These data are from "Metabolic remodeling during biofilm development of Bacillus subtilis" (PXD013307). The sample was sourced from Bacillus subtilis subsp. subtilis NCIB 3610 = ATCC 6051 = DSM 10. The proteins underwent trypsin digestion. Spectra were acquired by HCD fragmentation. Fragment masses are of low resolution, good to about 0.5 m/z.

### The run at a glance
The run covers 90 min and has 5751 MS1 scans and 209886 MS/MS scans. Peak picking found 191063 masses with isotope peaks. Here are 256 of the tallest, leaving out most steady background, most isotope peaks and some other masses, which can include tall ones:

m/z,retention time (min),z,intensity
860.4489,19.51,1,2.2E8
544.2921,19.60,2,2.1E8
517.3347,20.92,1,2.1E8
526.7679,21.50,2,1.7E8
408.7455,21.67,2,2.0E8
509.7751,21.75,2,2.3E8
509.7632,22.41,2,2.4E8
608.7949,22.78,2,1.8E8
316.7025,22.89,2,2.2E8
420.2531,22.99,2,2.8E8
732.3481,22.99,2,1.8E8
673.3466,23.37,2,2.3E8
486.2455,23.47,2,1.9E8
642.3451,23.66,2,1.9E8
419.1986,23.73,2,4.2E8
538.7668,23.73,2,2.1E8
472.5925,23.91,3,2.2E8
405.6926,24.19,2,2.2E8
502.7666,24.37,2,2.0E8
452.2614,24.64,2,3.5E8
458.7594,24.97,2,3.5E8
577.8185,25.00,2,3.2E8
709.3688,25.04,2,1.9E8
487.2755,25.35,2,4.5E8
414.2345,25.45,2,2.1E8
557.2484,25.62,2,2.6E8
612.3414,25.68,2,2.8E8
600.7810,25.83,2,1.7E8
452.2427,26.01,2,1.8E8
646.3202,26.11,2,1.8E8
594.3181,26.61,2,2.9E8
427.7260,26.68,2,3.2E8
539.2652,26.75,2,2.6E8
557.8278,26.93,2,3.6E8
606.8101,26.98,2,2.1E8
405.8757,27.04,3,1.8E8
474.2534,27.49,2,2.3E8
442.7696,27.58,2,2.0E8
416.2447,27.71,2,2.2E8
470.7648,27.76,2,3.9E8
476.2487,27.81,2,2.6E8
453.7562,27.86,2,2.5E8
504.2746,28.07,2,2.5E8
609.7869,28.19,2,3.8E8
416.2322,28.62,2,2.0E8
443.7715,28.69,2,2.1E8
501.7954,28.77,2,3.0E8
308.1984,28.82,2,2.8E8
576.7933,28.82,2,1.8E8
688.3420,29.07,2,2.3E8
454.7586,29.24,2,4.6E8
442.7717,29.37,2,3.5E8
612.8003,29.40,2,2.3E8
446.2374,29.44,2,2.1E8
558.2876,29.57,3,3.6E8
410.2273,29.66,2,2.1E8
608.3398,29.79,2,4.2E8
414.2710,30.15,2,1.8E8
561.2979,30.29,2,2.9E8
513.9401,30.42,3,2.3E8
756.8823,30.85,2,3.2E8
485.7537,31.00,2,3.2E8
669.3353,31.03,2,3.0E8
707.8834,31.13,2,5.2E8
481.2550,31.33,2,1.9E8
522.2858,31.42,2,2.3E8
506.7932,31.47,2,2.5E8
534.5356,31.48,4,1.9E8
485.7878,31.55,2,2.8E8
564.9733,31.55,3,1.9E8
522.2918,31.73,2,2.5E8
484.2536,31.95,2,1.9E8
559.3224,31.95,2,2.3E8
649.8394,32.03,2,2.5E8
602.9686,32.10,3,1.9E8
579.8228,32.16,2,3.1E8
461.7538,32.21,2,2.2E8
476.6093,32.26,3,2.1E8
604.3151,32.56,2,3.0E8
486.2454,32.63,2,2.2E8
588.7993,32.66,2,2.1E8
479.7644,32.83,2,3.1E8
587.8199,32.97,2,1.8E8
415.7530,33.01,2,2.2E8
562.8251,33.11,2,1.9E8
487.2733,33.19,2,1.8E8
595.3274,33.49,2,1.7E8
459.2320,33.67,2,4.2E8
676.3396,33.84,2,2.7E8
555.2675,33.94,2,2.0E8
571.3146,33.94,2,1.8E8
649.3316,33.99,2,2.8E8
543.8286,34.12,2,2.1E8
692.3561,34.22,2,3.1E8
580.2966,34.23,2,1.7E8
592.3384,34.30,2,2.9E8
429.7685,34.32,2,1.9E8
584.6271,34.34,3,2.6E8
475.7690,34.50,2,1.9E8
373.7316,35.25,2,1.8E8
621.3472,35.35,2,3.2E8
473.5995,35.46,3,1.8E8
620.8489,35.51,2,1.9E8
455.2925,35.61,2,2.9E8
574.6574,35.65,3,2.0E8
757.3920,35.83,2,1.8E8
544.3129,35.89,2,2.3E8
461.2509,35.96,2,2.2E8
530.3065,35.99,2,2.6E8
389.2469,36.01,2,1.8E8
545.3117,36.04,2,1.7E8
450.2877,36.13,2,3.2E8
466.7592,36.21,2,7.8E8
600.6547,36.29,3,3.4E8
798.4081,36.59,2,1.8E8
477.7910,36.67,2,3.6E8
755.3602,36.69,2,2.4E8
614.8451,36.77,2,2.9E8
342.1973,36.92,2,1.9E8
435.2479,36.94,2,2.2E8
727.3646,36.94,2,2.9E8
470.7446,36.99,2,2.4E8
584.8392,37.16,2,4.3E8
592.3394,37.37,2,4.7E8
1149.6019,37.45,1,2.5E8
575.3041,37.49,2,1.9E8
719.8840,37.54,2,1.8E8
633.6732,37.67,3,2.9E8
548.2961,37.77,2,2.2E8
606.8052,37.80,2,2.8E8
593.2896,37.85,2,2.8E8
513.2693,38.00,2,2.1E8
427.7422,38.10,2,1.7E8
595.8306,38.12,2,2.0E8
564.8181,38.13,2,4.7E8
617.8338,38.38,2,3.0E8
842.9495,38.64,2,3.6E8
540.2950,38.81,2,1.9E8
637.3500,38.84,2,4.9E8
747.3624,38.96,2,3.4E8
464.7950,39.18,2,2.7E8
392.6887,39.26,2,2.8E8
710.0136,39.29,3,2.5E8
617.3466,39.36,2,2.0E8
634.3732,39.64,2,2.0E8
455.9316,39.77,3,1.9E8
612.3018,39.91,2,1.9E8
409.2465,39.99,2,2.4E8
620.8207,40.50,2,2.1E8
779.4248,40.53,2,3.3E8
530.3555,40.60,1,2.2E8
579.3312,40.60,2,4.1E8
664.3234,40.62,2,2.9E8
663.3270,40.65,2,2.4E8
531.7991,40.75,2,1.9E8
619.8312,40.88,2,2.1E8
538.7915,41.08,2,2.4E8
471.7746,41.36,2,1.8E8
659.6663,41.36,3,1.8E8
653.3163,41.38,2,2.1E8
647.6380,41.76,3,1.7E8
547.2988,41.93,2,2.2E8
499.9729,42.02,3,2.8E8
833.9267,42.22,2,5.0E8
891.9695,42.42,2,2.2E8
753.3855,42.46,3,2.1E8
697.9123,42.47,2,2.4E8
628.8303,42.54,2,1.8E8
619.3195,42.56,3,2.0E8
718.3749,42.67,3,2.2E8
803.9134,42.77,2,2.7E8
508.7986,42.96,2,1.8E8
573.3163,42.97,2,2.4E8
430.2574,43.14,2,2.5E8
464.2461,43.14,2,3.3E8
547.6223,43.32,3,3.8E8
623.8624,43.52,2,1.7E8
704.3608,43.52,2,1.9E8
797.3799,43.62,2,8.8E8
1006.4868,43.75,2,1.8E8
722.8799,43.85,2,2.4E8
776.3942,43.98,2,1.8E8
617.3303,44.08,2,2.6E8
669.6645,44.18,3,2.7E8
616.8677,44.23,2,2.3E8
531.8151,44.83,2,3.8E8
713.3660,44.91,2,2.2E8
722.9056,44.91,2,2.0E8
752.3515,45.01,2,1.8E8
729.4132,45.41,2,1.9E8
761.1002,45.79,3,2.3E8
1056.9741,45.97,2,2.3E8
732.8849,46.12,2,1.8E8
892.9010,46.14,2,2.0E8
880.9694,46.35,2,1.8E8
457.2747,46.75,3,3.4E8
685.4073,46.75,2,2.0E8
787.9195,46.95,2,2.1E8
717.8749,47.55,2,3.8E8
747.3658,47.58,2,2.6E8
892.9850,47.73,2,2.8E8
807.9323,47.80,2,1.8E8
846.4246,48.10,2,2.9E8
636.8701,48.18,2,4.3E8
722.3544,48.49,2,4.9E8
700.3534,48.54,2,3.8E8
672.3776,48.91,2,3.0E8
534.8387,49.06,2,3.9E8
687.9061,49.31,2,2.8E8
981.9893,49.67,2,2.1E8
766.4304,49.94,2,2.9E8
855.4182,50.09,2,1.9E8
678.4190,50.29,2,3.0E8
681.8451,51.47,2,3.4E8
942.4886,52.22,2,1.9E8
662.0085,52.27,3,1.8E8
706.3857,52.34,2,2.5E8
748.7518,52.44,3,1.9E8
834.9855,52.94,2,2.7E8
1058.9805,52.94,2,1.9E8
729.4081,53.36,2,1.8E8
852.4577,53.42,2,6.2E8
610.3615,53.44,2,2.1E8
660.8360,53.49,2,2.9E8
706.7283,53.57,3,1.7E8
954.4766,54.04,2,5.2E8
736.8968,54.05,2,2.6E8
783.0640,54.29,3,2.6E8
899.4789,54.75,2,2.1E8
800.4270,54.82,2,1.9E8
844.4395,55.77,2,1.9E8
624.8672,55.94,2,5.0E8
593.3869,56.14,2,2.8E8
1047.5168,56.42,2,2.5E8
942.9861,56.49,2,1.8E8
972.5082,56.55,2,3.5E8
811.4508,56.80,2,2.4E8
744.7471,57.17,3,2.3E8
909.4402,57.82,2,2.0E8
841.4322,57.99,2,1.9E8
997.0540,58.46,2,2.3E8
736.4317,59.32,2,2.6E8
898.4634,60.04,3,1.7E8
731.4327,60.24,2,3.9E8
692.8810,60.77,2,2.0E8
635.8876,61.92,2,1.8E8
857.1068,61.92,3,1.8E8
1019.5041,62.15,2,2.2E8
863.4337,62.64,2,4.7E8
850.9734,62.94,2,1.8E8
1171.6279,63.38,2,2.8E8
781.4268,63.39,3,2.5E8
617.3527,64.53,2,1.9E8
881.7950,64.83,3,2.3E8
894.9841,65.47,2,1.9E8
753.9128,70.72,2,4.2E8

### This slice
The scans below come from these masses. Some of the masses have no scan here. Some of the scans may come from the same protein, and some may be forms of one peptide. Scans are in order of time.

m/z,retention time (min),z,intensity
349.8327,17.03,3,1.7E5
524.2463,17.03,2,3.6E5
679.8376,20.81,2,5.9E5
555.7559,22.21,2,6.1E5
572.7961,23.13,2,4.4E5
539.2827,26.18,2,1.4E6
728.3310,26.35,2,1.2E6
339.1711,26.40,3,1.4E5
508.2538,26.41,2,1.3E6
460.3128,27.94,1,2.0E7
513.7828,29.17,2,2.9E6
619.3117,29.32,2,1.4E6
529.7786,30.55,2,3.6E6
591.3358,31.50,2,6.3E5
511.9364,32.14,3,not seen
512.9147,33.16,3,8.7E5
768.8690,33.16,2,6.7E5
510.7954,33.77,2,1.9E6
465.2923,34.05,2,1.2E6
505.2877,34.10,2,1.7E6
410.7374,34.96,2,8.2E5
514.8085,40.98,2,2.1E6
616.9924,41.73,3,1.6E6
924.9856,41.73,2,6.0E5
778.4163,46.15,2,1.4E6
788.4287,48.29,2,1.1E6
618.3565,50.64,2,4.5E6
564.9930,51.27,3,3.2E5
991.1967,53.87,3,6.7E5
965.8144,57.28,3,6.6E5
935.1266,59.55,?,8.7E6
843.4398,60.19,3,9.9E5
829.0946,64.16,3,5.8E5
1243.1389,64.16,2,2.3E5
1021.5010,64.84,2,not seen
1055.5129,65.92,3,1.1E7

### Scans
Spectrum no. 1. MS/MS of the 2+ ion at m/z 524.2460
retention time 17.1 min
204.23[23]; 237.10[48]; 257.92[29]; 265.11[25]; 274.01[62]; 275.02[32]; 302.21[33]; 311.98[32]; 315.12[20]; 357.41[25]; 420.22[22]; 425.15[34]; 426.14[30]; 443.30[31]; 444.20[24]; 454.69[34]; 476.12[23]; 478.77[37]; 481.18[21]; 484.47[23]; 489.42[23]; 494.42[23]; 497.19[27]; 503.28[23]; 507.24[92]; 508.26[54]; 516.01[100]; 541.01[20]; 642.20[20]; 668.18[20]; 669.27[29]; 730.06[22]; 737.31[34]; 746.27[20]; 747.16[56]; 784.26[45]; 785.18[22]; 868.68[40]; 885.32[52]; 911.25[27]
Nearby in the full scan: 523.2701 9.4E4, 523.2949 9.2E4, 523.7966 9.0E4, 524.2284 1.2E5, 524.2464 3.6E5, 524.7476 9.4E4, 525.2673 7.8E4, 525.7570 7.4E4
Peak assignments: 516.01 parent-NH3²⁺ | 237.10 a2 | 425.15 y3 | 311.98 y2 | 265.11 b2 | 668.18 y5
Proposed sequence: YTDQDLHR
Estimated confidence: confident, 98%

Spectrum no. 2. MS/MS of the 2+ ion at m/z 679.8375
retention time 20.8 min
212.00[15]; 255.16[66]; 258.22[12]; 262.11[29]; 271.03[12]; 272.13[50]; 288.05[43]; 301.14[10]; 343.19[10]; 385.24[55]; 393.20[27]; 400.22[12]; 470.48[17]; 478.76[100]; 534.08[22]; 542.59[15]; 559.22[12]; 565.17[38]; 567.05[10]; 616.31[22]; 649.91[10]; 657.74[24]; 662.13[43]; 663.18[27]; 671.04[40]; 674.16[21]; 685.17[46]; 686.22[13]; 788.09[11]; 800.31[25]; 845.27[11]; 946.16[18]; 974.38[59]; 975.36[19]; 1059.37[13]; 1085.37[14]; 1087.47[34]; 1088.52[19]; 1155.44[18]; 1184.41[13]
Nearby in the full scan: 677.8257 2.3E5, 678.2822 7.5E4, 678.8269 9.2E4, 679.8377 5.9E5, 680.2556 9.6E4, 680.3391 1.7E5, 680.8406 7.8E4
Peak assignments: 478.76 y8²⁺ | 974.38 b9 | 385.24 y3 | 272.13 y2 | 685.17 y6 | 288.05 b3 | 671.04 parent-H2O²⁺ | 1087.47 b10 | 800.31 y7 | 674.16 b6 | 975.36 b9 13C | 1088.52 b10 13C | 1155.44 y10-NH3 | 1184.41 b11 | 686.22 y6 13C | 559.22 b5 | 271.03 b3-NH3 | 845.27 b8 | 343.19 y6²⁺
Proposed sequence: SVTDRDGNELPR
Estimated confidence: confident, 99%

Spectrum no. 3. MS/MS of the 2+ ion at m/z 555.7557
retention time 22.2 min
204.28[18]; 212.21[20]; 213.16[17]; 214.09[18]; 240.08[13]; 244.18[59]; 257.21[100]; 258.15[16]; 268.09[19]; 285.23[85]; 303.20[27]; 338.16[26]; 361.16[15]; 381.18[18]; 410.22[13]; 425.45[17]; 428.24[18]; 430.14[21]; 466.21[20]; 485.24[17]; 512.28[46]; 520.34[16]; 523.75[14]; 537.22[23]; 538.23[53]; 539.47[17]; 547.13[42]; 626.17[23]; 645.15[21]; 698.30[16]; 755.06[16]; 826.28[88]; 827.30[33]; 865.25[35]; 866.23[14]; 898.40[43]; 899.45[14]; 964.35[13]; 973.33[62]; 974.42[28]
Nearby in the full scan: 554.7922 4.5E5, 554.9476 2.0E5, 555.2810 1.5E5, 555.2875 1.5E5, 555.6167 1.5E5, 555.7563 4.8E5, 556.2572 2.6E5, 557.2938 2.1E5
Peak assignments: 257.21 a2 | 826.28 y7 | 285.23 b2 or y3-H2O | 973.33 y8 | 547.13 parent-H2O²⁺ | 865.25 b7 | 827.30 y7 13C | 974.42 y8 13C | 303.20 y3 | 338.16 b3-H2O | 626.17 y5 | 645.15 b5 | 466.21 y4 | 485.24 b4 | 866.23 b7 13C | 964.35 b8
Proposed sequence: HFAEC[Carbamidomethyl]YGVK
Estimated confidence: confident, 99%

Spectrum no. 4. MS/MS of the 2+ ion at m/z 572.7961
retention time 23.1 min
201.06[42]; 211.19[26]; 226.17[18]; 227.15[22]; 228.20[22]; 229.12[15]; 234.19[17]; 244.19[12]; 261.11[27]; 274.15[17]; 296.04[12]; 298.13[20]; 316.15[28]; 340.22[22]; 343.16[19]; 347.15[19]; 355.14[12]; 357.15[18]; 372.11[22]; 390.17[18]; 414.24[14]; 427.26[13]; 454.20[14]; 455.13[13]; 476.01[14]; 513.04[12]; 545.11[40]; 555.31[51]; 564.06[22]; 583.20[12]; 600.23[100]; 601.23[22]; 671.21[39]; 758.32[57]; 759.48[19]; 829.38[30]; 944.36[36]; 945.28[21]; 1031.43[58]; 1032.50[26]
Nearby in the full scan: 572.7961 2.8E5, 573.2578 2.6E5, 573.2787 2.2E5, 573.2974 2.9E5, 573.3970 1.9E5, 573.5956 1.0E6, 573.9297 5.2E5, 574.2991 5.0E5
Peak assignments: 600.23 y5 | 1031.43 y10 | 758.32 y7 | 201.06 b2 | 545.11 b6 | 671.21 y6 | 944.36 y9 | 829.38 y8 | 316.15 b3 | 261.11 y2 | 1032.50 y10 13C | 601.23 y5 13C | 372.11 y3-H2O | 945.28 y9 13C | 298.13 b3-H2O | 759.48 y7 13C | 390.17 y3 | 583.20 y5-NH3
Proposed sequence: ISDASAPLENK
Estimated confidence: confident, 99%

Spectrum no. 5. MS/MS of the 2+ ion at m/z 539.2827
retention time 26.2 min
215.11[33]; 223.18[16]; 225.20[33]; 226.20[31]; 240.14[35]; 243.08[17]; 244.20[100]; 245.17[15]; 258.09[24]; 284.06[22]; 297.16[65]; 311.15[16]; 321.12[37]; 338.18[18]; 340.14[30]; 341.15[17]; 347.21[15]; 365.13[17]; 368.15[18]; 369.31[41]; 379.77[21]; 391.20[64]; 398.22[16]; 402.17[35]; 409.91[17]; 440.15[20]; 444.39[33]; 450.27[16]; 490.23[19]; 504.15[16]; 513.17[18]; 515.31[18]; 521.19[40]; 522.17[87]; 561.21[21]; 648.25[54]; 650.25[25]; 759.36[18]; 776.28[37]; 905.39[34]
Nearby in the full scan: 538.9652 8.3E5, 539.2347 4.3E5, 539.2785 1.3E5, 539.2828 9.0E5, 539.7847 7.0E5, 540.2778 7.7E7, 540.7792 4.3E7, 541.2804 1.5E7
Peak assignments: 244.20 y2 | 391.20 y3 | 648.25 y6 | 776.28 y7 | 402.17 a4 | 905.39 y8 | 284.06 b3-H2O | 561.21 y5 | 490.23 y4 | 759.36 y7-NH3
Proposed sequence: ATEQSAVFPK
Estimated confidence: confident, 99%

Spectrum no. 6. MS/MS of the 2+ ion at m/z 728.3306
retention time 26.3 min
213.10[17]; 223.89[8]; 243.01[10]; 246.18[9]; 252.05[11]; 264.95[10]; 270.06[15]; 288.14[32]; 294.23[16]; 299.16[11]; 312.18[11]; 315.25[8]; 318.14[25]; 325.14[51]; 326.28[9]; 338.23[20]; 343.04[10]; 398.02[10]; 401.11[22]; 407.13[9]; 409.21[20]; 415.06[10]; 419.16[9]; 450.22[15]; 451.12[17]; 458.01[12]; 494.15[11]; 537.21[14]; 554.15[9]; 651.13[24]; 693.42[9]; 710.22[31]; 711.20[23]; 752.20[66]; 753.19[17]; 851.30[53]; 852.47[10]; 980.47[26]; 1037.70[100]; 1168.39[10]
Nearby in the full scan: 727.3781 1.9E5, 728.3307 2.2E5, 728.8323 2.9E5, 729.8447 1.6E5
Peak assignments: 1037.70 y9 | 752.20 y6 | 851.30 y7 | 288.14 b3 | 980.47 y8 | 651.13 y5 | 401.11 b4-H2O | 409.21 y3 | 338.23 y2 | 753.19 y6 13C | 213.10 b2-H2O | 270.06 b3-H2O | 537.21 y4 | 458.01 b5-H2O | 852.47 y7 13C | 1168.39 y10 | 419.16 b4
Proposed sequence: ETGMGEVTNQAYR
Estimated confidence: confident, 99%

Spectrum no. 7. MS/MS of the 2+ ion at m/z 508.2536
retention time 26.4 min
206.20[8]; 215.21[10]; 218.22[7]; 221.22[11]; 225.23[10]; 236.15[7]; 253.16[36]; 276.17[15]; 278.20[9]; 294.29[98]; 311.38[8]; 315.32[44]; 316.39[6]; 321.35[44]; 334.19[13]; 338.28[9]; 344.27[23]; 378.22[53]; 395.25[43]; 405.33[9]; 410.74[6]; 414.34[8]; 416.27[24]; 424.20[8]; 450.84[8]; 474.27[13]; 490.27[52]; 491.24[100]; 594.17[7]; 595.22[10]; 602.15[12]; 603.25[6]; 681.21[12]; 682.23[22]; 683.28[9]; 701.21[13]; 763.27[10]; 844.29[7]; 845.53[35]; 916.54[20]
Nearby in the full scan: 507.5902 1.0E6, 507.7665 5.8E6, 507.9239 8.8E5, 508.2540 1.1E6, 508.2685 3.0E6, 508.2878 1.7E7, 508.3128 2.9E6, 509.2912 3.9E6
Peak assignments: 315.32 y3 | 253.16 b2 | 416.27 b3 | 701.21 b5 | 602.15 b4 | 763.27 y6 | 225.23 a2 | 450.84 y7²⁺ | 414.34 y4 | 236.15 b2-NH3 | 218.22 y2
Proposed sequence: DHYWVPAK
Estimated confidence: confident, 99%

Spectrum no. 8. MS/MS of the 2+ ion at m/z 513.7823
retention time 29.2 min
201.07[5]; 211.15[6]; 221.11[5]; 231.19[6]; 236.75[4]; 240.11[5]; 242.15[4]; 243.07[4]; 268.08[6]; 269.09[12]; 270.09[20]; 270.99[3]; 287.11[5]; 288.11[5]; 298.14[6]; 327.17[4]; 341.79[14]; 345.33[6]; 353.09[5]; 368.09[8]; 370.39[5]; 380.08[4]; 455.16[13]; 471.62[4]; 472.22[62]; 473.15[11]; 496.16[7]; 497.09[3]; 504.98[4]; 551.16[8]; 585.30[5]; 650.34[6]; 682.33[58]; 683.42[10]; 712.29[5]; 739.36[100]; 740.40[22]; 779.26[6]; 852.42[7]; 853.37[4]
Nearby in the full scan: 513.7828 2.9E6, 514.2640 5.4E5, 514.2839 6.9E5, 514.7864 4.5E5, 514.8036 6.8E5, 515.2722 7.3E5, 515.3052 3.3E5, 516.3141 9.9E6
Peak assignments: 739.36 y7 | 472.22 y4 | 682.33 y6 | 740.40 y7 13C | 270.09 b3-H2O | 341.79 y6²⁺ | 455.16 y4-NH3 | 473.15 y4 13C | 683.42 y6 13C | 287.11 y2-NH3 | 288.11 b3 | 585.30 y5 | 327.17 b4-H2O
Proposed sequence: SSIGPIPAER
Estimated confidence: confident, 99%

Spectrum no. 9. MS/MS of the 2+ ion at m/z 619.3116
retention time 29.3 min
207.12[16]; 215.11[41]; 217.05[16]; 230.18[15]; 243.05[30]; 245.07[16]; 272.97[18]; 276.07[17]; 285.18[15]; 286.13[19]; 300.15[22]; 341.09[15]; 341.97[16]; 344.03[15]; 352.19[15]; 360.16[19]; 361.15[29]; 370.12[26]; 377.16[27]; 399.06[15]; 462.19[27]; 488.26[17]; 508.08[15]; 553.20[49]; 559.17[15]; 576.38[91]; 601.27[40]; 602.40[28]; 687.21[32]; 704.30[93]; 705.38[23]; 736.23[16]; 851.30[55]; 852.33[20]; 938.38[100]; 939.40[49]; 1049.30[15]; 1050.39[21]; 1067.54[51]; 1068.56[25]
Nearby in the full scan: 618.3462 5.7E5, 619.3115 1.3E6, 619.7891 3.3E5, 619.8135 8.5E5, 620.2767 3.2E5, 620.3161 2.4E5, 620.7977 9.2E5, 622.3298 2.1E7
Peak assignments: 938.38 y8 | 704.30 y6 | 576.38 y5 | 851.30 y7 | 1067.54 y9 | 939.40 y8 13C | 361.15 y3 | 462.19 y4 | 370.12 b4-NH3 | 1068.56 y9 13C | 705.38 y6 13C | 300.15 b3 | 1050.39 y9-NH3 | 852.33 y7 13C
Proposed sequence: GLESFQNTSVR
Estimated confidence: confident, 99%

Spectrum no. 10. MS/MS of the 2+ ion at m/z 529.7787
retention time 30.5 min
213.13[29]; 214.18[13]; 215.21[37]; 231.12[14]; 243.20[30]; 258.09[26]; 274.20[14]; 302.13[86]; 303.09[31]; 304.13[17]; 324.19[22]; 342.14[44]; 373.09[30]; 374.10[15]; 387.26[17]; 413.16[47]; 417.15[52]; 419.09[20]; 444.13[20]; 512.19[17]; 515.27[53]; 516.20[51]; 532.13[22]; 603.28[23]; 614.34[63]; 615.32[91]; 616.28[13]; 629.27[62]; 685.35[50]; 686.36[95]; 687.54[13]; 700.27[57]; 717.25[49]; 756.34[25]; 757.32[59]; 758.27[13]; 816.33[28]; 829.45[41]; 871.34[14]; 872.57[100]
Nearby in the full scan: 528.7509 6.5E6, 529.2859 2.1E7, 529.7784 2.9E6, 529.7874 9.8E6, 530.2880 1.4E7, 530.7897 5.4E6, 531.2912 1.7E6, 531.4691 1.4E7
Peak assignments: 302.13 y5²⁺ | 717.25 y6 | 342.14 b3 | 215.21 a2 | 243.20 b2 | 816.33 y7 | 603.28 y5 | 532.13 y4 | 324.19 b3-H2O | 419.09 y3
Proposed sequence: ELVNAIEDR
Estimated confidence: confident, 99%

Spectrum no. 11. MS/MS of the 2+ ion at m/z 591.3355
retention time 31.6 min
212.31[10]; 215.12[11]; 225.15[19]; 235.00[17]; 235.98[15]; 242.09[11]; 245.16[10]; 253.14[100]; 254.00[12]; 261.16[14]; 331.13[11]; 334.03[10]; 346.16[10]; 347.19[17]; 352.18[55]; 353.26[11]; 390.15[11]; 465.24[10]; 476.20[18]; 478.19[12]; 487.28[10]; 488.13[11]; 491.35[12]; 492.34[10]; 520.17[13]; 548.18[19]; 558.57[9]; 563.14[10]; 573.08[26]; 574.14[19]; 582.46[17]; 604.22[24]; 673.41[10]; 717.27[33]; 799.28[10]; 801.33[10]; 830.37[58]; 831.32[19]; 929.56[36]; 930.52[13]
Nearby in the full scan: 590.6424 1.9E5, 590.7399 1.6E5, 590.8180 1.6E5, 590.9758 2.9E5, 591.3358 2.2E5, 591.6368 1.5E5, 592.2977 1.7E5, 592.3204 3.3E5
Peak assignments: 253.14 b2 | 830.37 y8 | 352.18 b3 | 929.56 y9 | 717.27 y7 | 604.22 y6 | 225.15 a2 | 831.32 y8 13C | 582.46 parent-H2O²⁺ | 235.00 b2-H2O | 930.52 y9 13C | 491.35 y5 | 390.15 y4 | 353.26 b3 13C | 673.41 b6-H2O | 334.03 b3-H2O | 465.24 b4
Proposed sequence: DHVLLITGGTR
Estimated confidence: confident, 99%

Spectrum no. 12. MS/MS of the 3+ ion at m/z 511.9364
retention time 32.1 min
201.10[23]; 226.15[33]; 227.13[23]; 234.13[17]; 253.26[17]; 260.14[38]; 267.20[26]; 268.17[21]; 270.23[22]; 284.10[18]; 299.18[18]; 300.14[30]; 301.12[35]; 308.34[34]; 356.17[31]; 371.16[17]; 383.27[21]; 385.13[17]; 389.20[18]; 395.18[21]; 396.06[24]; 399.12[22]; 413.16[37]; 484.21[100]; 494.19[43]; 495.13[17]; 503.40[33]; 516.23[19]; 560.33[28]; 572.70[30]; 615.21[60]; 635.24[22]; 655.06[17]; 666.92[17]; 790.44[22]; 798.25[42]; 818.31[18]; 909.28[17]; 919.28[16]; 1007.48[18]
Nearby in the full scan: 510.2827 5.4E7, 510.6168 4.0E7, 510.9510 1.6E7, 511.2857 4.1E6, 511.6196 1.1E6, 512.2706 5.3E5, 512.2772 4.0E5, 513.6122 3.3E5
Peak assignments: 615.21 y5 | 260.14 y2 | 308.34 y5²⁺ | 572.70 y10²⁺ | 389.20 y3 | 818.31 b7 | 1007.48 y9 | 371.16 y3-H2O | 919.28 b8
Proposed sequence: LLYHAGYTPEEIK
Estimated confidence: confident, 99%

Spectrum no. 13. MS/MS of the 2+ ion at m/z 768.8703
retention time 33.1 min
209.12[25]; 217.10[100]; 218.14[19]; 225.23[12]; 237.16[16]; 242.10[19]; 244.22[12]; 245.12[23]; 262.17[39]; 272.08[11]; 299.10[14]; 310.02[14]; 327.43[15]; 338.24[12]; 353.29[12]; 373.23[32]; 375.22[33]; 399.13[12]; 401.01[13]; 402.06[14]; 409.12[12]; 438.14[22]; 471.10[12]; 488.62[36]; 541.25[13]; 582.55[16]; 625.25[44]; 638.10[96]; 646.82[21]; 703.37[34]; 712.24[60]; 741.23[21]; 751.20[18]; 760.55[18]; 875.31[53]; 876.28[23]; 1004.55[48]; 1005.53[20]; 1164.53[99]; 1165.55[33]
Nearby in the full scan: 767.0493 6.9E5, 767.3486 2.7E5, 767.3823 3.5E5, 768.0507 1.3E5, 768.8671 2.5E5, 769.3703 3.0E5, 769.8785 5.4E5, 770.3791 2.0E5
Peak assignments: 217.10 a2 | 1164.53 y9 | 712.24 y6 | 875.31 y7 | 1004.55 y8 | 625.25 y5 | 262.17 y2 | 703.37 y11²⁺ | 1165.55 y9 13C | 375.22 y3 | 373.23 b3 | 245.12 b2 | 876.28 y7 13C | 438.14 y7²⁺ | 646.82 y10²⁺ | 1005.53 y8 13C | 244.22 y2-H2O
Proposed sequence: MLQC[Carbamidomethyl]EYSHLISR
Estimated confidence: confident, 99%

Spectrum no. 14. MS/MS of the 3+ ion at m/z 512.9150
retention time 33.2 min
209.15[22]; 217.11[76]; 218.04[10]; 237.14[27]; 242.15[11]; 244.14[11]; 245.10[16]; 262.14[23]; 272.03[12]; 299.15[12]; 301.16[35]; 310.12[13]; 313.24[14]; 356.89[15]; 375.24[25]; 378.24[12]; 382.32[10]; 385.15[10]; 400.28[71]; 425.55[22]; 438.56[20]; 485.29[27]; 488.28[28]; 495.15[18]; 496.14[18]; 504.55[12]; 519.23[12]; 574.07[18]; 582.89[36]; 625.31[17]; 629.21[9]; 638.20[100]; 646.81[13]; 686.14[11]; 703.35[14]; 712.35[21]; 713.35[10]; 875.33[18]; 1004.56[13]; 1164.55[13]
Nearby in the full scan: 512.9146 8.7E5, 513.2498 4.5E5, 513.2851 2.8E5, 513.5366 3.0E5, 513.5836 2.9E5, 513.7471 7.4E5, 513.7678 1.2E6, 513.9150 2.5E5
Same neutral mass as scan 13, in a different charge state and at about the same time. The peaks in common include scan 13's y5, y6, y7, y7²⁺, y8, y9, y10²⁺ and y11²⁺.
Peak assignments: 638.20 b10²⁺ | 217.11 a2 | 582.89 y9²⁺ | 488.28 y4 | 375.24 y3 | 262.14 y2 | 712.35 y6 | 438.56 y7²⁺ | 875.33 y7 | 625.31 y5 | 245.10 b2 or y2-NH3 | 356.89 y6²⁺ | 313.24 y5²⁺ | 703.35 y11²⁺ | 1004.56 y8 | 646.81 y10²⁺ | 1164.55 y9 | 244.14 y2-H2O | 713.35 y6 13C | 629.21 b10-H2O²⁺
Proposed sequence: MLQC[Carbamidomethyl]EYSHLISR
Estimated confidence: confident, 99%

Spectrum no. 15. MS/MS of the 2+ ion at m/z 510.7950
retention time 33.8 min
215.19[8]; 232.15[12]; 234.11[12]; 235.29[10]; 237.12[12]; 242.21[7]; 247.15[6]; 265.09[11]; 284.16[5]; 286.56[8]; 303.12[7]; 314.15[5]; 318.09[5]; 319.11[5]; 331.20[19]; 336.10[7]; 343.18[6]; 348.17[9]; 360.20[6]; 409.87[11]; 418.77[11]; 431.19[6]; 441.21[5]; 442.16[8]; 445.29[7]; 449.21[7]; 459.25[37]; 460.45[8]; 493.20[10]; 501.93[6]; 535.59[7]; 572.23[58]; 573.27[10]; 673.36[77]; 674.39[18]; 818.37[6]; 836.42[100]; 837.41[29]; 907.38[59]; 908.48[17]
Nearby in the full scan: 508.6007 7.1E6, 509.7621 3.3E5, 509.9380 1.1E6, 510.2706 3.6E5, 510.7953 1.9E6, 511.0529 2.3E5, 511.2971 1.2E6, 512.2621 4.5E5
Peak assignments: 836.42 y7 | 673.36 y6 | 907.38 y8 | 572.23 y5 | 459.25 y4 | 837.41 y7 13C | 331.20 y3 | 674.39 y6 13C | 908.48 y8 13C | 232.15 y2 | 409.87 y7-H2O²⁺ | 418.77 y7²⁺ | 573.27 y5 13C | 348.17 b3 | 442.16 y4-NH3 | 215.19 y2-NH3 | 460.45 y4 13C | 286.56 y5²⁺ | 445.29 y8-H2O²⁺ | 449.21 b4 | 431.19 b4-H2O | 501.93 parent-H2O²⁺ | 314.15 y3-NH3 | 441.21 y4-H2O
Proposed sequence: IAYTLQVGR
Estimated confidence: possible, 50%
Competing matches: LAYTLQVGR [possible, 50%]
Mass alone cannot separate the I and L versions.

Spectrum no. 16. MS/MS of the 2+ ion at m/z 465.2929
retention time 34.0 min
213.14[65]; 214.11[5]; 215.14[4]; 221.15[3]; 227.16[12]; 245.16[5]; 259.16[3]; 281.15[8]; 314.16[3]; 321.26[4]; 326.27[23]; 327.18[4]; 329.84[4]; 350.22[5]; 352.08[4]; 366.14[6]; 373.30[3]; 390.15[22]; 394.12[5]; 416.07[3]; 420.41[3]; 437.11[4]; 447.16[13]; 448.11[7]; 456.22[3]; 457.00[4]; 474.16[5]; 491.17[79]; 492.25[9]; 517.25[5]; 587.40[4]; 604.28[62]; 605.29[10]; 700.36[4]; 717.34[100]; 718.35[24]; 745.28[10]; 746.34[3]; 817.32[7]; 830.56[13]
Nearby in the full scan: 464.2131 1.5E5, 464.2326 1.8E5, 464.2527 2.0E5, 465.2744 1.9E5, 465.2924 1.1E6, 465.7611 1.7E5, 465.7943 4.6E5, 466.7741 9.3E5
Against scan 11, the neutral mass is about 252.09 Da lighter. The peaks in common include scan 11's y4, y5, y6, y7 and y8. Moved by the same mass: that scan's b4 to 213.14 (b2 here).
Peak assignments: 717.34 y7 | 491.17 y5 | 213.14 b2 | 604.28 y6 | 718.35 y7 13C | 326.27 b3 | 390.15 y4 | 830.56 y8 | 605.29 y6 13C | 492.25 y5 13C | 474.16 y5-NH3 | 700.36 y7-NH3 | 259.16 y2-NH3 | 456.22 parent-H2O²⁺
Proposed sequence: VLLITGGTR
Estimated confidence: confident, 99%

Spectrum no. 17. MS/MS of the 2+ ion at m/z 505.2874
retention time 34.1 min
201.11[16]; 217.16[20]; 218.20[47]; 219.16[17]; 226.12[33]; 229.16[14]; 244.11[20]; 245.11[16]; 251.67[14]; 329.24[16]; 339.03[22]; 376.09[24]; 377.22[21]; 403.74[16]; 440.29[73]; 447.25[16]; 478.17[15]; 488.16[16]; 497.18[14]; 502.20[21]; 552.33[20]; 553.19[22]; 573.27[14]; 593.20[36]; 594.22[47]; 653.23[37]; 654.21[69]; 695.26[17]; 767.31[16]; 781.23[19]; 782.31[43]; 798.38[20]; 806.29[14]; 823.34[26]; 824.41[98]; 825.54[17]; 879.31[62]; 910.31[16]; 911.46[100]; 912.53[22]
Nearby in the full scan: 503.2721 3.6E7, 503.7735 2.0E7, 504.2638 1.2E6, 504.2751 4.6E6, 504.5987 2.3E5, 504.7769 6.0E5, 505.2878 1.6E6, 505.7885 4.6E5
Peak assignments: 440.29 b5-H2O | 653.23 y5 | 226.12 b3-H2O | 823.34 y7 | 339.03 b4-H2O | 552.33 y4 | 244.11 b3 | 910.31 y8 | 806.29 y7-NH3
Proposed sequence: VSGLTTLYR
Estimated confidence: likely, 80%
Competing matches: anything else [unlikely, 20%]

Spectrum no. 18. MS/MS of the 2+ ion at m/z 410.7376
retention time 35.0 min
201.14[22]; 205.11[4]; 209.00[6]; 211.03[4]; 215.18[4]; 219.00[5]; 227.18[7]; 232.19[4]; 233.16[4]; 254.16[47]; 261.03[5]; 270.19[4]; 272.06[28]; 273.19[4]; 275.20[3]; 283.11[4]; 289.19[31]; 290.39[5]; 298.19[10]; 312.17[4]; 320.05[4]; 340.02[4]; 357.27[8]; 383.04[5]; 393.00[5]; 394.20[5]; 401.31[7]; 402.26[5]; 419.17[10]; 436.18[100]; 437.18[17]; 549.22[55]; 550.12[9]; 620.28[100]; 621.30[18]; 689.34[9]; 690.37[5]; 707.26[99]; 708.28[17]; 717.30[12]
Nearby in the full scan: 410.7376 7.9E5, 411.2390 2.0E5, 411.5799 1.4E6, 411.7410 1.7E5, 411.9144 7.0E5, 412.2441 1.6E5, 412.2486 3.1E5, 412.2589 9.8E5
Peak assignments: 436.18 y4 | 620.28 y6 | 707.26 y7 | 549.22 y5 | 254.16 b3-H2O | 289.19 y3 | 272.06 b3 | 201.14 b2 | 621.30 y6 13C | 708.28 y7 13C | 437.18 y4 13C | 419.17 y4-NH3 | 550.12 y5 13C | 689.34 y7-H2O | 232.19 y2 | 275.20 y5²⁺
Proposed sequence: LSALFGGR
Estimated confidence: confident, 99%

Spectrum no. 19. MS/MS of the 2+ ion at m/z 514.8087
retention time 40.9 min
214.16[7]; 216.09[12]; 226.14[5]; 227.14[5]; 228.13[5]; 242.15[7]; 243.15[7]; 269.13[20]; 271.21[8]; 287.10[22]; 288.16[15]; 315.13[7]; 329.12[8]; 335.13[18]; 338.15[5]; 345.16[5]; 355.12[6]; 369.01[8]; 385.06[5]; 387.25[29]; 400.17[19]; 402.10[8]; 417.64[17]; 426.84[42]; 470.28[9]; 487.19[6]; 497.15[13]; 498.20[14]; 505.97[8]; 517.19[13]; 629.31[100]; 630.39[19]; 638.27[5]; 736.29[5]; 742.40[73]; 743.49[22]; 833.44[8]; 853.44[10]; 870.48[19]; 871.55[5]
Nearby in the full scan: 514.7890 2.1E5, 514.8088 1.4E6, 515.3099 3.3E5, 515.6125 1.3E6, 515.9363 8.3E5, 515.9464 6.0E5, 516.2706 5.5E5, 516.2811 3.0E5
Peak assignments: 629.31 y5 | 742.40 y6 | 426.84 y7-H2O²⁺ | 387.25 y3 | 743.49 y6 13C | 287.10 b3 | 269.13 b3-H2O | 870.48 y7 | 400.17 b4 | 630.39 y5 13C | 288.16 y2 | 498.20 y4-H2O | 853.44 y7-NH3 | 470.28 y8-H2O²⁺ | 505.97 parent-H2O²⁺ | 271.21 y2-NH3 | 315.13 y5²⁺ | 871.55 y7 13C
Proposed sequence: ASQLLEVIR
Estimated confidence: confident, 99%

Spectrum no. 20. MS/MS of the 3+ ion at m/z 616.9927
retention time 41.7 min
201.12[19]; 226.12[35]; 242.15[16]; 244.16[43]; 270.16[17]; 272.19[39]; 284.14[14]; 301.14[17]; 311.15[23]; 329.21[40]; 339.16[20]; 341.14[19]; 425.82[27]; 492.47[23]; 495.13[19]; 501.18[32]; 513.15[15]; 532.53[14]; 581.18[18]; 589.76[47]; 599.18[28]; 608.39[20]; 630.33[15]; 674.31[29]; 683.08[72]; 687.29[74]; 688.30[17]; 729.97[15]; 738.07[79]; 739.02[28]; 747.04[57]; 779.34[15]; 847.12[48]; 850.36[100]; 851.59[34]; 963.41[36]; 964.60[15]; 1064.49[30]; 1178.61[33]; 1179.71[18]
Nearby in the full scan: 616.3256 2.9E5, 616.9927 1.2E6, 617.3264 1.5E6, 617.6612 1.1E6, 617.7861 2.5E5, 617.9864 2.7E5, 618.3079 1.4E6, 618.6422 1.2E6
Peak assignments: 850.36 y7 | 687.29 y6 | 683.08 y11²⁺ | 747.04 y12²⁺ | 847.12 y14²⁺ | 589.76 y10²⁺ | 244.16 b3 | 272.19 y2 | 963.41 y8 | 226.12 b3-H2O | 1178.61 y10 | 501.18 y4 | 1064.49 y9 | 425.82 y7²⁺ | 339.16 b4-H2O | 1179.71 y10 13C | 688.30 y6 13C | 964.60 y8 13C | 630.33 y5 | 532.53 y9²⁺
Proposed sequence: GVSIQWNTLYGETKPR
Estimated confidence: confident, 99%

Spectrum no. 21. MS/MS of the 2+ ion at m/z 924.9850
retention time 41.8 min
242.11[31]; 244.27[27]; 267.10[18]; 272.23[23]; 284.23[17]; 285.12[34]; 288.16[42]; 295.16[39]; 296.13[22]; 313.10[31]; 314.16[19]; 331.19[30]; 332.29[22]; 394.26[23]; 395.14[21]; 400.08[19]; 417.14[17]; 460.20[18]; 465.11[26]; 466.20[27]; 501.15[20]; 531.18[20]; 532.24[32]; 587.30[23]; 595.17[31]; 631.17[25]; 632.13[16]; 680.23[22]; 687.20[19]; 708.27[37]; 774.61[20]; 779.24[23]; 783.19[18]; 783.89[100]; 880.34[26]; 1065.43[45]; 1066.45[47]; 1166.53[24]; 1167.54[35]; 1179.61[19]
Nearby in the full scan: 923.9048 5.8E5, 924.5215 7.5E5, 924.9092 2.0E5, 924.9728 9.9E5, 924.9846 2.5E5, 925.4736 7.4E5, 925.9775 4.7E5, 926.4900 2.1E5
The same neutral mass as scan 20, at another charge and at about the same time. Shared peaks include that scan's b3, y2, y4 and y6.
Peak assignments: 244.27 b3 | 272.23 y2 | 501.15 y4 | 687.20 y6 | 400.08 y3
Proposed sequence: GVSIQWNTLYGETKPR
Estimated confidence: probable, 90%

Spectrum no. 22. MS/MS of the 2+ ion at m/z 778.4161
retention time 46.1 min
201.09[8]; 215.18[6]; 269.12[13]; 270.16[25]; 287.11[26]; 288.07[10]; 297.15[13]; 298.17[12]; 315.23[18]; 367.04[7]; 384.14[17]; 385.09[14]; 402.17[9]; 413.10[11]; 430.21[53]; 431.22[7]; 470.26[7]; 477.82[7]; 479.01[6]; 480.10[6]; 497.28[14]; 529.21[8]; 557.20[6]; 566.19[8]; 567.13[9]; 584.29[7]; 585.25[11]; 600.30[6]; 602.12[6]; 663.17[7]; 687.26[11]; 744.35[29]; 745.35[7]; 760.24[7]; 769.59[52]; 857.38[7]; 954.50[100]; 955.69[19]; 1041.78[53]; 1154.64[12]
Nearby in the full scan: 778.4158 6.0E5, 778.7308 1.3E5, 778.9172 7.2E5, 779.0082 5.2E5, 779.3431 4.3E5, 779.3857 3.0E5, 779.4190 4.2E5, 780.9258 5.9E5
Peak assignments: 954.50 y10 | 430.21 y4 | 1041.78 y11 | 769.59 parent-H2O²⁺ | 744.35 y8 | 287.11 a2 | 955.69 y10 13C | 315.23 b2 or y3-H2O | 384.14 b3-H2O | 497.28 b4-H2O | 297.15 b2-H2O | 1154.64 y12 | 413.10 y4-NH3 | 687.26 y7 | 585.25 b5-NH3 | 402.17 b3 | 529.21 y5 | 584.29 b5-H2O | 857.38 y9 | 431.22 y4 13C | 477.82 y10²⁺ | 745.35 y8 13C | 600.30 y6
Proposed sequence: QWSLSPIGSAVPGTR
Estimated confidence: confident, 99%

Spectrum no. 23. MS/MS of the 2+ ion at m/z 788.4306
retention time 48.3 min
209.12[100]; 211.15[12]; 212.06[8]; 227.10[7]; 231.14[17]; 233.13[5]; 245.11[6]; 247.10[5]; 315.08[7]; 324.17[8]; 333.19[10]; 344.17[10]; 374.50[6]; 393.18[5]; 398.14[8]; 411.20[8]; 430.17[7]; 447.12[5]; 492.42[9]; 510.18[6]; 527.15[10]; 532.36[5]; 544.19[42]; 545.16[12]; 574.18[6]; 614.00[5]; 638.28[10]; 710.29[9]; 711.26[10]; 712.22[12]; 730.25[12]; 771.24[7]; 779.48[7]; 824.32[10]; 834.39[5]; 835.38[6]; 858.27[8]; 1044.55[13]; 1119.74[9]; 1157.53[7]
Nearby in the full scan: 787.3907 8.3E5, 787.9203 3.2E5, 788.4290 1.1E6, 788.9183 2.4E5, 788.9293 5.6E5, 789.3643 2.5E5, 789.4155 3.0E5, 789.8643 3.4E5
Peak assignments: 209.12 b2 | 544.19 y4 | 1044.55 y8 | 730.25 y5 | 545.16 y4 13C | 712.22 y5-H2O | 333.19 y2 | 527.15 y4-NH3 | 858.27 y6 | 315.08 y2-H2O | 779.48 parent-H2O²⁺ | 1157.53 y9 | 430.17 y3-NH3 | 532.36 b5 | 447.12 y3
Proposed sequence: HAPIISVQWPNWK
Estimated confidence: probable, 90%

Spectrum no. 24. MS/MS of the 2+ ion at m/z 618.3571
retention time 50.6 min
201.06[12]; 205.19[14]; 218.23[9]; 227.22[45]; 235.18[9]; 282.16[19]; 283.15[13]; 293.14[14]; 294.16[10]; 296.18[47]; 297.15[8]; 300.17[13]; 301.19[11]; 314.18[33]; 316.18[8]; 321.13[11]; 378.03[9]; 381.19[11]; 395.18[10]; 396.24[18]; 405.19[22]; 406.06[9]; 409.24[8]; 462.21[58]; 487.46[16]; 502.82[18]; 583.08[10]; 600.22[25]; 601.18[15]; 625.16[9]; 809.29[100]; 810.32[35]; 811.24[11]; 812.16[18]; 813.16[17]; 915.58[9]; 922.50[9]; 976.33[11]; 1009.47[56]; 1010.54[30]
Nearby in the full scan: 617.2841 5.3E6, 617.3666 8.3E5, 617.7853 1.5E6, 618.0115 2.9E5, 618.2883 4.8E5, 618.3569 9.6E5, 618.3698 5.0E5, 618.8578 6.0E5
Peak assignments: 809.29 y7 | 462.21 y4 | 1009.47 y9 | 296.18 b3-H2O | 227.22 b2 | 810.32 y7 13C | 314.18 b3 | 1010.54 y9 13C | 405.19 y7²⁺ | 201.06 y2-NH3 | 218.23 y2 | 922.50 y8 | 625.16 y5 | 409.24 b4-H2O
Proposed sequence: LISLPSYPFAK
Estimated confidence: confident, 99%

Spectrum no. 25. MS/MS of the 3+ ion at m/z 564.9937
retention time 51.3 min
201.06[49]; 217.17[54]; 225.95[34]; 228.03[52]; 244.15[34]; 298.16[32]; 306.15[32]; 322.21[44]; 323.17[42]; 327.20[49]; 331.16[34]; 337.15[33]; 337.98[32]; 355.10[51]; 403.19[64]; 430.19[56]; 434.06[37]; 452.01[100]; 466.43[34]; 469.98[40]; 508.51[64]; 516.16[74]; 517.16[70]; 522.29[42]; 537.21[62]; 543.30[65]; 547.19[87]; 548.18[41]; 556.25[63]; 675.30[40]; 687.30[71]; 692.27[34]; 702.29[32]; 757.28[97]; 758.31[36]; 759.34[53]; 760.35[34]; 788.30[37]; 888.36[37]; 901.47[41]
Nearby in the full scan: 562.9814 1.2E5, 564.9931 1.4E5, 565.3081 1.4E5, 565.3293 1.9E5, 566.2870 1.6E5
Peak assignments: 687.30 y7 | 430.19 y4
Proposed sequence: SNIGHLELAAGISGLIK
Estimated confidence: probable, 90%

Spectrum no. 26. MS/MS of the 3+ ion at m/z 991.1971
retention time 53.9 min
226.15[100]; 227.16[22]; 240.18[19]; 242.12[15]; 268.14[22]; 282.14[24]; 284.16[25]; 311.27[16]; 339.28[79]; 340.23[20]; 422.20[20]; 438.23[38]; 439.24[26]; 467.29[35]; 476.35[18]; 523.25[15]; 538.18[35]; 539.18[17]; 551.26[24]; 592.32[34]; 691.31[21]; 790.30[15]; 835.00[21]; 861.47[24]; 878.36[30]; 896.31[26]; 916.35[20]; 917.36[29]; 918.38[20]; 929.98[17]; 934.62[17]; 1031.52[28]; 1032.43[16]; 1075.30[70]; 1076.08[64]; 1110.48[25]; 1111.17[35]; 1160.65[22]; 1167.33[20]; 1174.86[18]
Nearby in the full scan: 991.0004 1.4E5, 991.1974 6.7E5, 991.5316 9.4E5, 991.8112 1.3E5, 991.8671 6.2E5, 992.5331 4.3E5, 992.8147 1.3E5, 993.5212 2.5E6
Peak assignments: 1075.30 y21²⁺ | 592.32 y5 | 878.36 y17²⁺ | 1031.52 y10 | 896.31 y26³⁺ | 1110.48 y22²⁺ | 861.47 y8 | 1160.65 y11 | 268.14 b3-H2O or y4²⁺ | 691.31 y6 | 422.20 y3 | 1174.86 y23²⁺ | 934.62 y18²⁺ | 929.98 y27³⁺ | 1032.43 y10 13C | 790.30 y7
Proposed sequence: ALTPQIQAPAILSPDSHAEGIAVVGLSC[Carbamidomethyl]R
Estimated confidence: probable, 90%

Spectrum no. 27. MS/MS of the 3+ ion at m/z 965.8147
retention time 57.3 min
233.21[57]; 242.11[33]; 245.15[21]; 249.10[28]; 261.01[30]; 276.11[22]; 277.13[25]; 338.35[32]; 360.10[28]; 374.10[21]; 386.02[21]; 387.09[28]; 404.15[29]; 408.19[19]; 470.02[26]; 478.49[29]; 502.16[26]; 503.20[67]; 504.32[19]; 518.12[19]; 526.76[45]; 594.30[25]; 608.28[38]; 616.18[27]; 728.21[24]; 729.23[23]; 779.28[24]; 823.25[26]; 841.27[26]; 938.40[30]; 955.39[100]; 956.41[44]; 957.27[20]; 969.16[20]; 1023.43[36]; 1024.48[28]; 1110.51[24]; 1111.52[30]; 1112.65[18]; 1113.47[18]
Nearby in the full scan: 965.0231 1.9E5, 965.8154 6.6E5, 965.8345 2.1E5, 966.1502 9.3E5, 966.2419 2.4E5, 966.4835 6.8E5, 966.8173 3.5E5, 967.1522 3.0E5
Peak assignments: 955.39 b8 | 503.20 y4 | 526.76 b9²⁺ | 956.41 b8 13C | 608.28 b10²⁺ | 1023.43 y8 | 938.40 b8-NH3 | 404.15 y3 | 478.49 b8²⁺ | 1024.48 y8 13C | 387.09 y3-NH3 | 616.18 y5 | 841.27 b7 | 823.25 b7-H2O | 728.21 b6 | 779.28 y6 | 1110.51 y9 | 276.11 y2 | 504.32 y4 13C
Proposed sequence: SLHC[Carbamidomethyl]ETLNPYLQLTDSPFYIVQEK
Estimated confidence: confident, 99%

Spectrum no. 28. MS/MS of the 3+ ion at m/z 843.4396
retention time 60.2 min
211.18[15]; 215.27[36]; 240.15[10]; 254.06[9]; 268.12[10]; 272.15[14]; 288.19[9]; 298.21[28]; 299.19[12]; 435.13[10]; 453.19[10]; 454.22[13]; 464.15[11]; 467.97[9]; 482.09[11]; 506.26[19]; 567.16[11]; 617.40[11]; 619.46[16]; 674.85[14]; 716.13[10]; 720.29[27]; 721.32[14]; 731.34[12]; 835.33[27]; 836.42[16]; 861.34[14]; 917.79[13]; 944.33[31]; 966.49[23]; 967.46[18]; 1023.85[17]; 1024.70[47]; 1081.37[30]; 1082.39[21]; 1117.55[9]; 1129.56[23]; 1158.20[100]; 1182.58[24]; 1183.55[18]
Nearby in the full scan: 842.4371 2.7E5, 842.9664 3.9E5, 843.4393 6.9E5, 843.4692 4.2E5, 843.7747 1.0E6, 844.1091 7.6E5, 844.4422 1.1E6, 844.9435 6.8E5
Peak assignments: 215.27 b2 | 1081.37 y9 | 720.29 y6 | 835.33 y7 | 1182.58 y10 | 1129.56 y21²⁺ | 966.49 y8 | 1082.39 y9 13C | 506.26 y4 | 1183.55 y10 13C | 967.46 y8 13C | 1023.85 y19²⁺ | 619.46 y5 | 836.42 y7 13C | 272.15 b3 | 861.34 y15²⁺ | 721.32 y6 13C | 917.79 y16²⁺ | 454.22 a5 | 617.40 b13²⁺ | 482.09 b5 | 435.13 y3 | 288.19 y2 | 254.06 b3-H2O or y4²⁺
Proposed sequence: TLGPIGGVIHC[Carbamidomethyl]AGLTDMDTLAFIR
Estimated confidence: confident, 99%

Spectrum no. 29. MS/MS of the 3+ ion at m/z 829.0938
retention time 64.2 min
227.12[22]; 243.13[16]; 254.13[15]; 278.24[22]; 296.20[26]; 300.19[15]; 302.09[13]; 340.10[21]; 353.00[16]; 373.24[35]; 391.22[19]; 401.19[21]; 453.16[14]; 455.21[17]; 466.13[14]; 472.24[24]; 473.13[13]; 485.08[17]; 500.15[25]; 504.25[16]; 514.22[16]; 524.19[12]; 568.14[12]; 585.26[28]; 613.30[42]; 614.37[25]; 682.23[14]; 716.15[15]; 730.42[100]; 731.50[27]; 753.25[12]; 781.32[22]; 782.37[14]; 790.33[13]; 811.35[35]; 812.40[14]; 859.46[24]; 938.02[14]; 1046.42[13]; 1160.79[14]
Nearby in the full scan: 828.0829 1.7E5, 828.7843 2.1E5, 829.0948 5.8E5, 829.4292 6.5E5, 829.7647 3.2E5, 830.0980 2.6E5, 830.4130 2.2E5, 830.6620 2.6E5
Peak assignments: 730.42 y6 | 613.30 b6 or b12²⁺ | 373.24 y3-H2O | 731.50 y6 13C | 500.15 b5 | 472.24 a5 | 859.46 y7 | 278.24 y2 | 781.32 b8 | 401.19 b4 | 391.22 y3 | 504.25 y4 | 782.37 b8 13C | 302.09 b3
Proposed sequence: FGPVVLPAMANQTNWEPELLMK
Estimated confidence: probable, 90%

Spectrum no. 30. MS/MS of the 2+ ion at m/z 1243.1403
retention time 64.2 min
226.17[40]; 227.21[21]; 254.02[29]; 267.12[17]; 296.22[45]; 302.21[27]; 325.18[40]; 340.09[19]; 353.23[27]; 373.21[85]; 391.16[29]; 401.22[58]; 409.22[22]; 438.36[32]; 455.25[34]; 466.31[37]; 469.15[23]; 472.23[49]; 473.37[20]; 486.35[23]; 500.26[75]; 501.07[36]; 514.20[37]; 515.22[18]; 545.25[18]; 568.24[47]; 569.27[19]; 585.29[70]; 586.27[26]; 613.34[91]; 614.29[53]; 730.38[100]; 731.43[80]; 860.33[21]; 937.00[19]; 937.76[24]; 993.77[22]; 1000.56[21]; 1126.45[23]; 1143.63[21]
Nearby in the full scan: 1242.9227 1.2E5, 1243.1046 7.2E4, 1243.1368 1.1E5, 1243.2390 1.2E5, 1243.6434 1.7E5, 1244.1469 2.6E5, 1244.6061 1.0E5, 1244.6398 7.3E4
Same neutral mass as scan 29, at another charge and at about the same time. Recurring here: that scan's b3, b4, b5, y3 and y6.
Peak assignments: 730.38 y6 | 613.34 b6 | 373.21 y3-H2O or a4 | 500.26 b5 | 401.22 b4 | 472.23 a5 | 391.16 y3 | 302.21 b3 | 486.35 y4-H2O | 993.77 y17²⁺ | 937.00 y16²⁺
Proposed sequence: FGPVVLPAMANQTNWEPELLMK
Estimated confidence: probable, 90%

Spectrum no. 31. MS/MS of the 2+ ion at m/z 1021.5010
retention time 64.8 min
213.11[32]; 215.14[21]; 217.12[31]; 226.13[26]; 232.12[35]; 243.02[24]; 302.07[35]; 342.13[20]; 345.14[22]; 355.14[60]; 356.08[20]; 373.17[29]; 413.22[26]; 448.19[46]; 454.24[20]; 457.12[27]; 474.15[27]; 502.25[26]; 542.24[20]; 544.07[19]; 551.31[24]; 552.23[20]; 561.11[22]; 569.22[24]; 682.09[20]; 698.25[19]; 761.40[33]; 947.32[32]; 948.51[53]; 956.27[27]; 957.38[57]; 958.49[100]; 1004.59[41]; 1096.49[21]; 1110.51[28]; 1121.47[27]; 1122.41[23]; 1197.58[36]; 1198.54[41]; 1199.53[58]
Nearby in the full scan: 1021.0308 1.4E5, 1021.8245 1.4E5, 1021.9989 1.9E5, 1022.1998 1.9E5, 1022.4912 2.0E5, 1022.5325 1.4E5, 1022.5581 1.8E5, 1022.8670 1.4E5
Peak assignments: 355.14 b4-H2O | 448.19 y4 | 1197.58 y10 | 302.07 b3 | 232.12 y2 | 761.40 y7 | 217.12 a2 | 373.17 b4 | 1110.51 y9 | 474.15 a5 | 502.25 b5 | 345.14 a4 | 215.14 y2-NH3 | 356.08 b4-H2O 13C | 698.25 b7-H2O
Proposed sequence: FPGAETLESYWSLLSEGR
Estimated confidence: confident, 99%

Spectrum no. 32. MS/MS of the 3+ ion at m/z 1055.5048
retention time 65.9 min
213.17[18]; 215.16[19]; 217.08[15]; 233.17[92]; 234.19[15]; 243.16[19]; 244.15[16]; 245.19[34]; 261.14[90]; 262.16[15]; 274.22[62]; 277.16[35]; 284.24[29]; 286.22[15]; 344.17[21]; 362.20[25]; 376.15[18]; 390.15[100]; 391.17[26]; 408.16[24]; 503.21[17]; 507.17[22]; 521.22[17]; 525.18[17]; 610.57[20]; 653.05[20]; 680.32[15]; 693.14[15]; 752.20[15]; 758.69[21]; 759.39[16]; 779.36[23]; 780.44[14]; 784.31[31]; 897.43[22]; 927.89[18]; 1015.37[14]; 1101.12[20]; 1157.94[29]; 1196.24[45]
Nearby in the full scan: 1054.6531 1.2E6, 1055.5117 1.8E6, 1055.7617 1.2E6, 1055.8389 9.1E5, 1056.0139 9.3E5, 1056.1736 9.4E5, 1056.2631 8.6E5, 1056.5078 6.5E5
Peak assignments: 274.22 y2 | 784.31 y6 | 362.20 b3 | 507.17 b4-H2O | 897.43 y7 | 344.17 b3-H2O | 653.05 y10²⁺ | 525.18 b4 | 1015.37 y16²⁺
Proposed sequence: TPYYAGVIDGVSYFDPDFFLLHEEDVR
Estimated confidence: probable, 90%

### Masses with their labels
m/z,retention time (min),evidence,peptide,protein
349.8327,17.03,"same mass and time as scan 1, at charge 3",YTDQDLHR,pksJ
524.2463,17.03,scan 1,YTDQDLHR,pksJ
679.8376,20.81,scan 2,SVTDRDGNELPR,pksJ
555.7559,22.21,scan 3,HFAEC[Carbamidomethyl]YGVK,pksJ
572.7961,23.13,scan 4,ISDASAPLENK,pksJ
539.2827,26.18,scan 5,ATEQSAVFPK,pksJ
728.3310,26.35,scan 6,ETGMGEVTNQAYR,pksJ
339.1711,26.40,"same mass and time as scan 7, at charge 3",DHYWVPAK,pksJ
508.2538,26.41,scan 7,DHYWVPAK,pksJ
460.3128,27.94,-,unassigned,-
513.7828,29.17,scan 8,SSIGPIPAER,pksJ
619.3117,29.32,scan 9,GLESFQNTSVR,pksJ
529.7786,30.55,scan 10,ELVNAIEDR,pksJ
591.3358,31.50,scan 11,DHVLLITGGTR,pksJ
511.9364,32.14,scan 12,LLYHAGYTPEEIK,pksJ
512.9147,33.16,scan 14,MLQC[Carbamidomethyl]EYSHLISR,pksJ
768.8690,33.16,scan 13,MLQC[Carbamidomethyl]EYSHLISR,pksJ
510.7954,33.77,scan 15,IAYTLQVGR (I or L uncertain),pksJ (or a close relative)
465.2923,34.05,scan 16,VLLITGGTR,pksJ (or a close relative)
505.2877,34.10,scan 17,VSGLTTLYR (uncertain),"pksJ, if the peptide is right"
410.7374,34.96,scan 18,LSALFGGR,pksJ
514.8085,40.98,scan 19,ASQLLEVIR,pksJ
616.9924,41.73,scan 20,GVSIQWNTLYGETKPR,pksJ
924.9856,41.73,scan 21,GVSIQWNTLYGETKPR,pksJ
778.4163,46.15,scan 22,QWSLSPIGSAVPGTR,pksJ
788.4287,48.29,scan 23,HAPIISVQWPNWK,pksJ
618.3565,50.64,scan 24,LISLPSYPFAK,pksJ
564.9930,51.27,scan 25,SNIGHLELAAGISGLIK,pksJ
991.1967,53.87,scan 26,ALTPQIQAPAILSPDSHAEGIAVVGLSC[Carbamidomethyl]R,pksJ
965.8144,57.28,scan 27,SLHC[Carbamidomethyl]ETLNPYLQLTDSPFYIVQEK,pksJ
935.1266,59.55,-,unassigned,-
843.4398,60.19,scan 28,TLGPIGGVIHC[Carbamidomethyl]AGLTDMDTLAFIR,pksJ
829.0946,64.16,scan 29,FGPVVLPAMANQTNWEPELLMK,pksJ
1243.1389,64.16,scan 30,FGPVVLPAMANQTNWEPELLMK,pksJ
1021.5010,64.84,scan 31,FPGAETLESYWSLLSEGR,pksJ
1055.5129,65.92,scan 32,TPYYAGVIDGVSYFDPDFFLLHEEDVR,pksJ

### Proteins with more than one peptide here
- Scans 1, 2, 3, 4, 5, 6, 7, 8, 9, 10, 11, 12, 13, 14, 15, 16, 18, 19, 20, 21, 22, 23, 24, 25, 26, 27, 28, 29, 30, 31 and 32: 28 peptides of Polyketide synthase PksJ (pksJ, P40806). These scans cover residues 3691-3707, 3720-3743, 3748-3759, 3811-3819, 3823-3839, 3917-3951, 3960-3968, 3976-3990, 4077-4087, 4099-4110, 4161-4181, 4190-4198, 4264-4287, 4356-4381, 4405-4426, 4540-4558, 4571-4627, 4632-4658 and 4674-4686 of its 5043 residues. 2 of the peptides could also come from a close relative. Scan 17 may belong here too.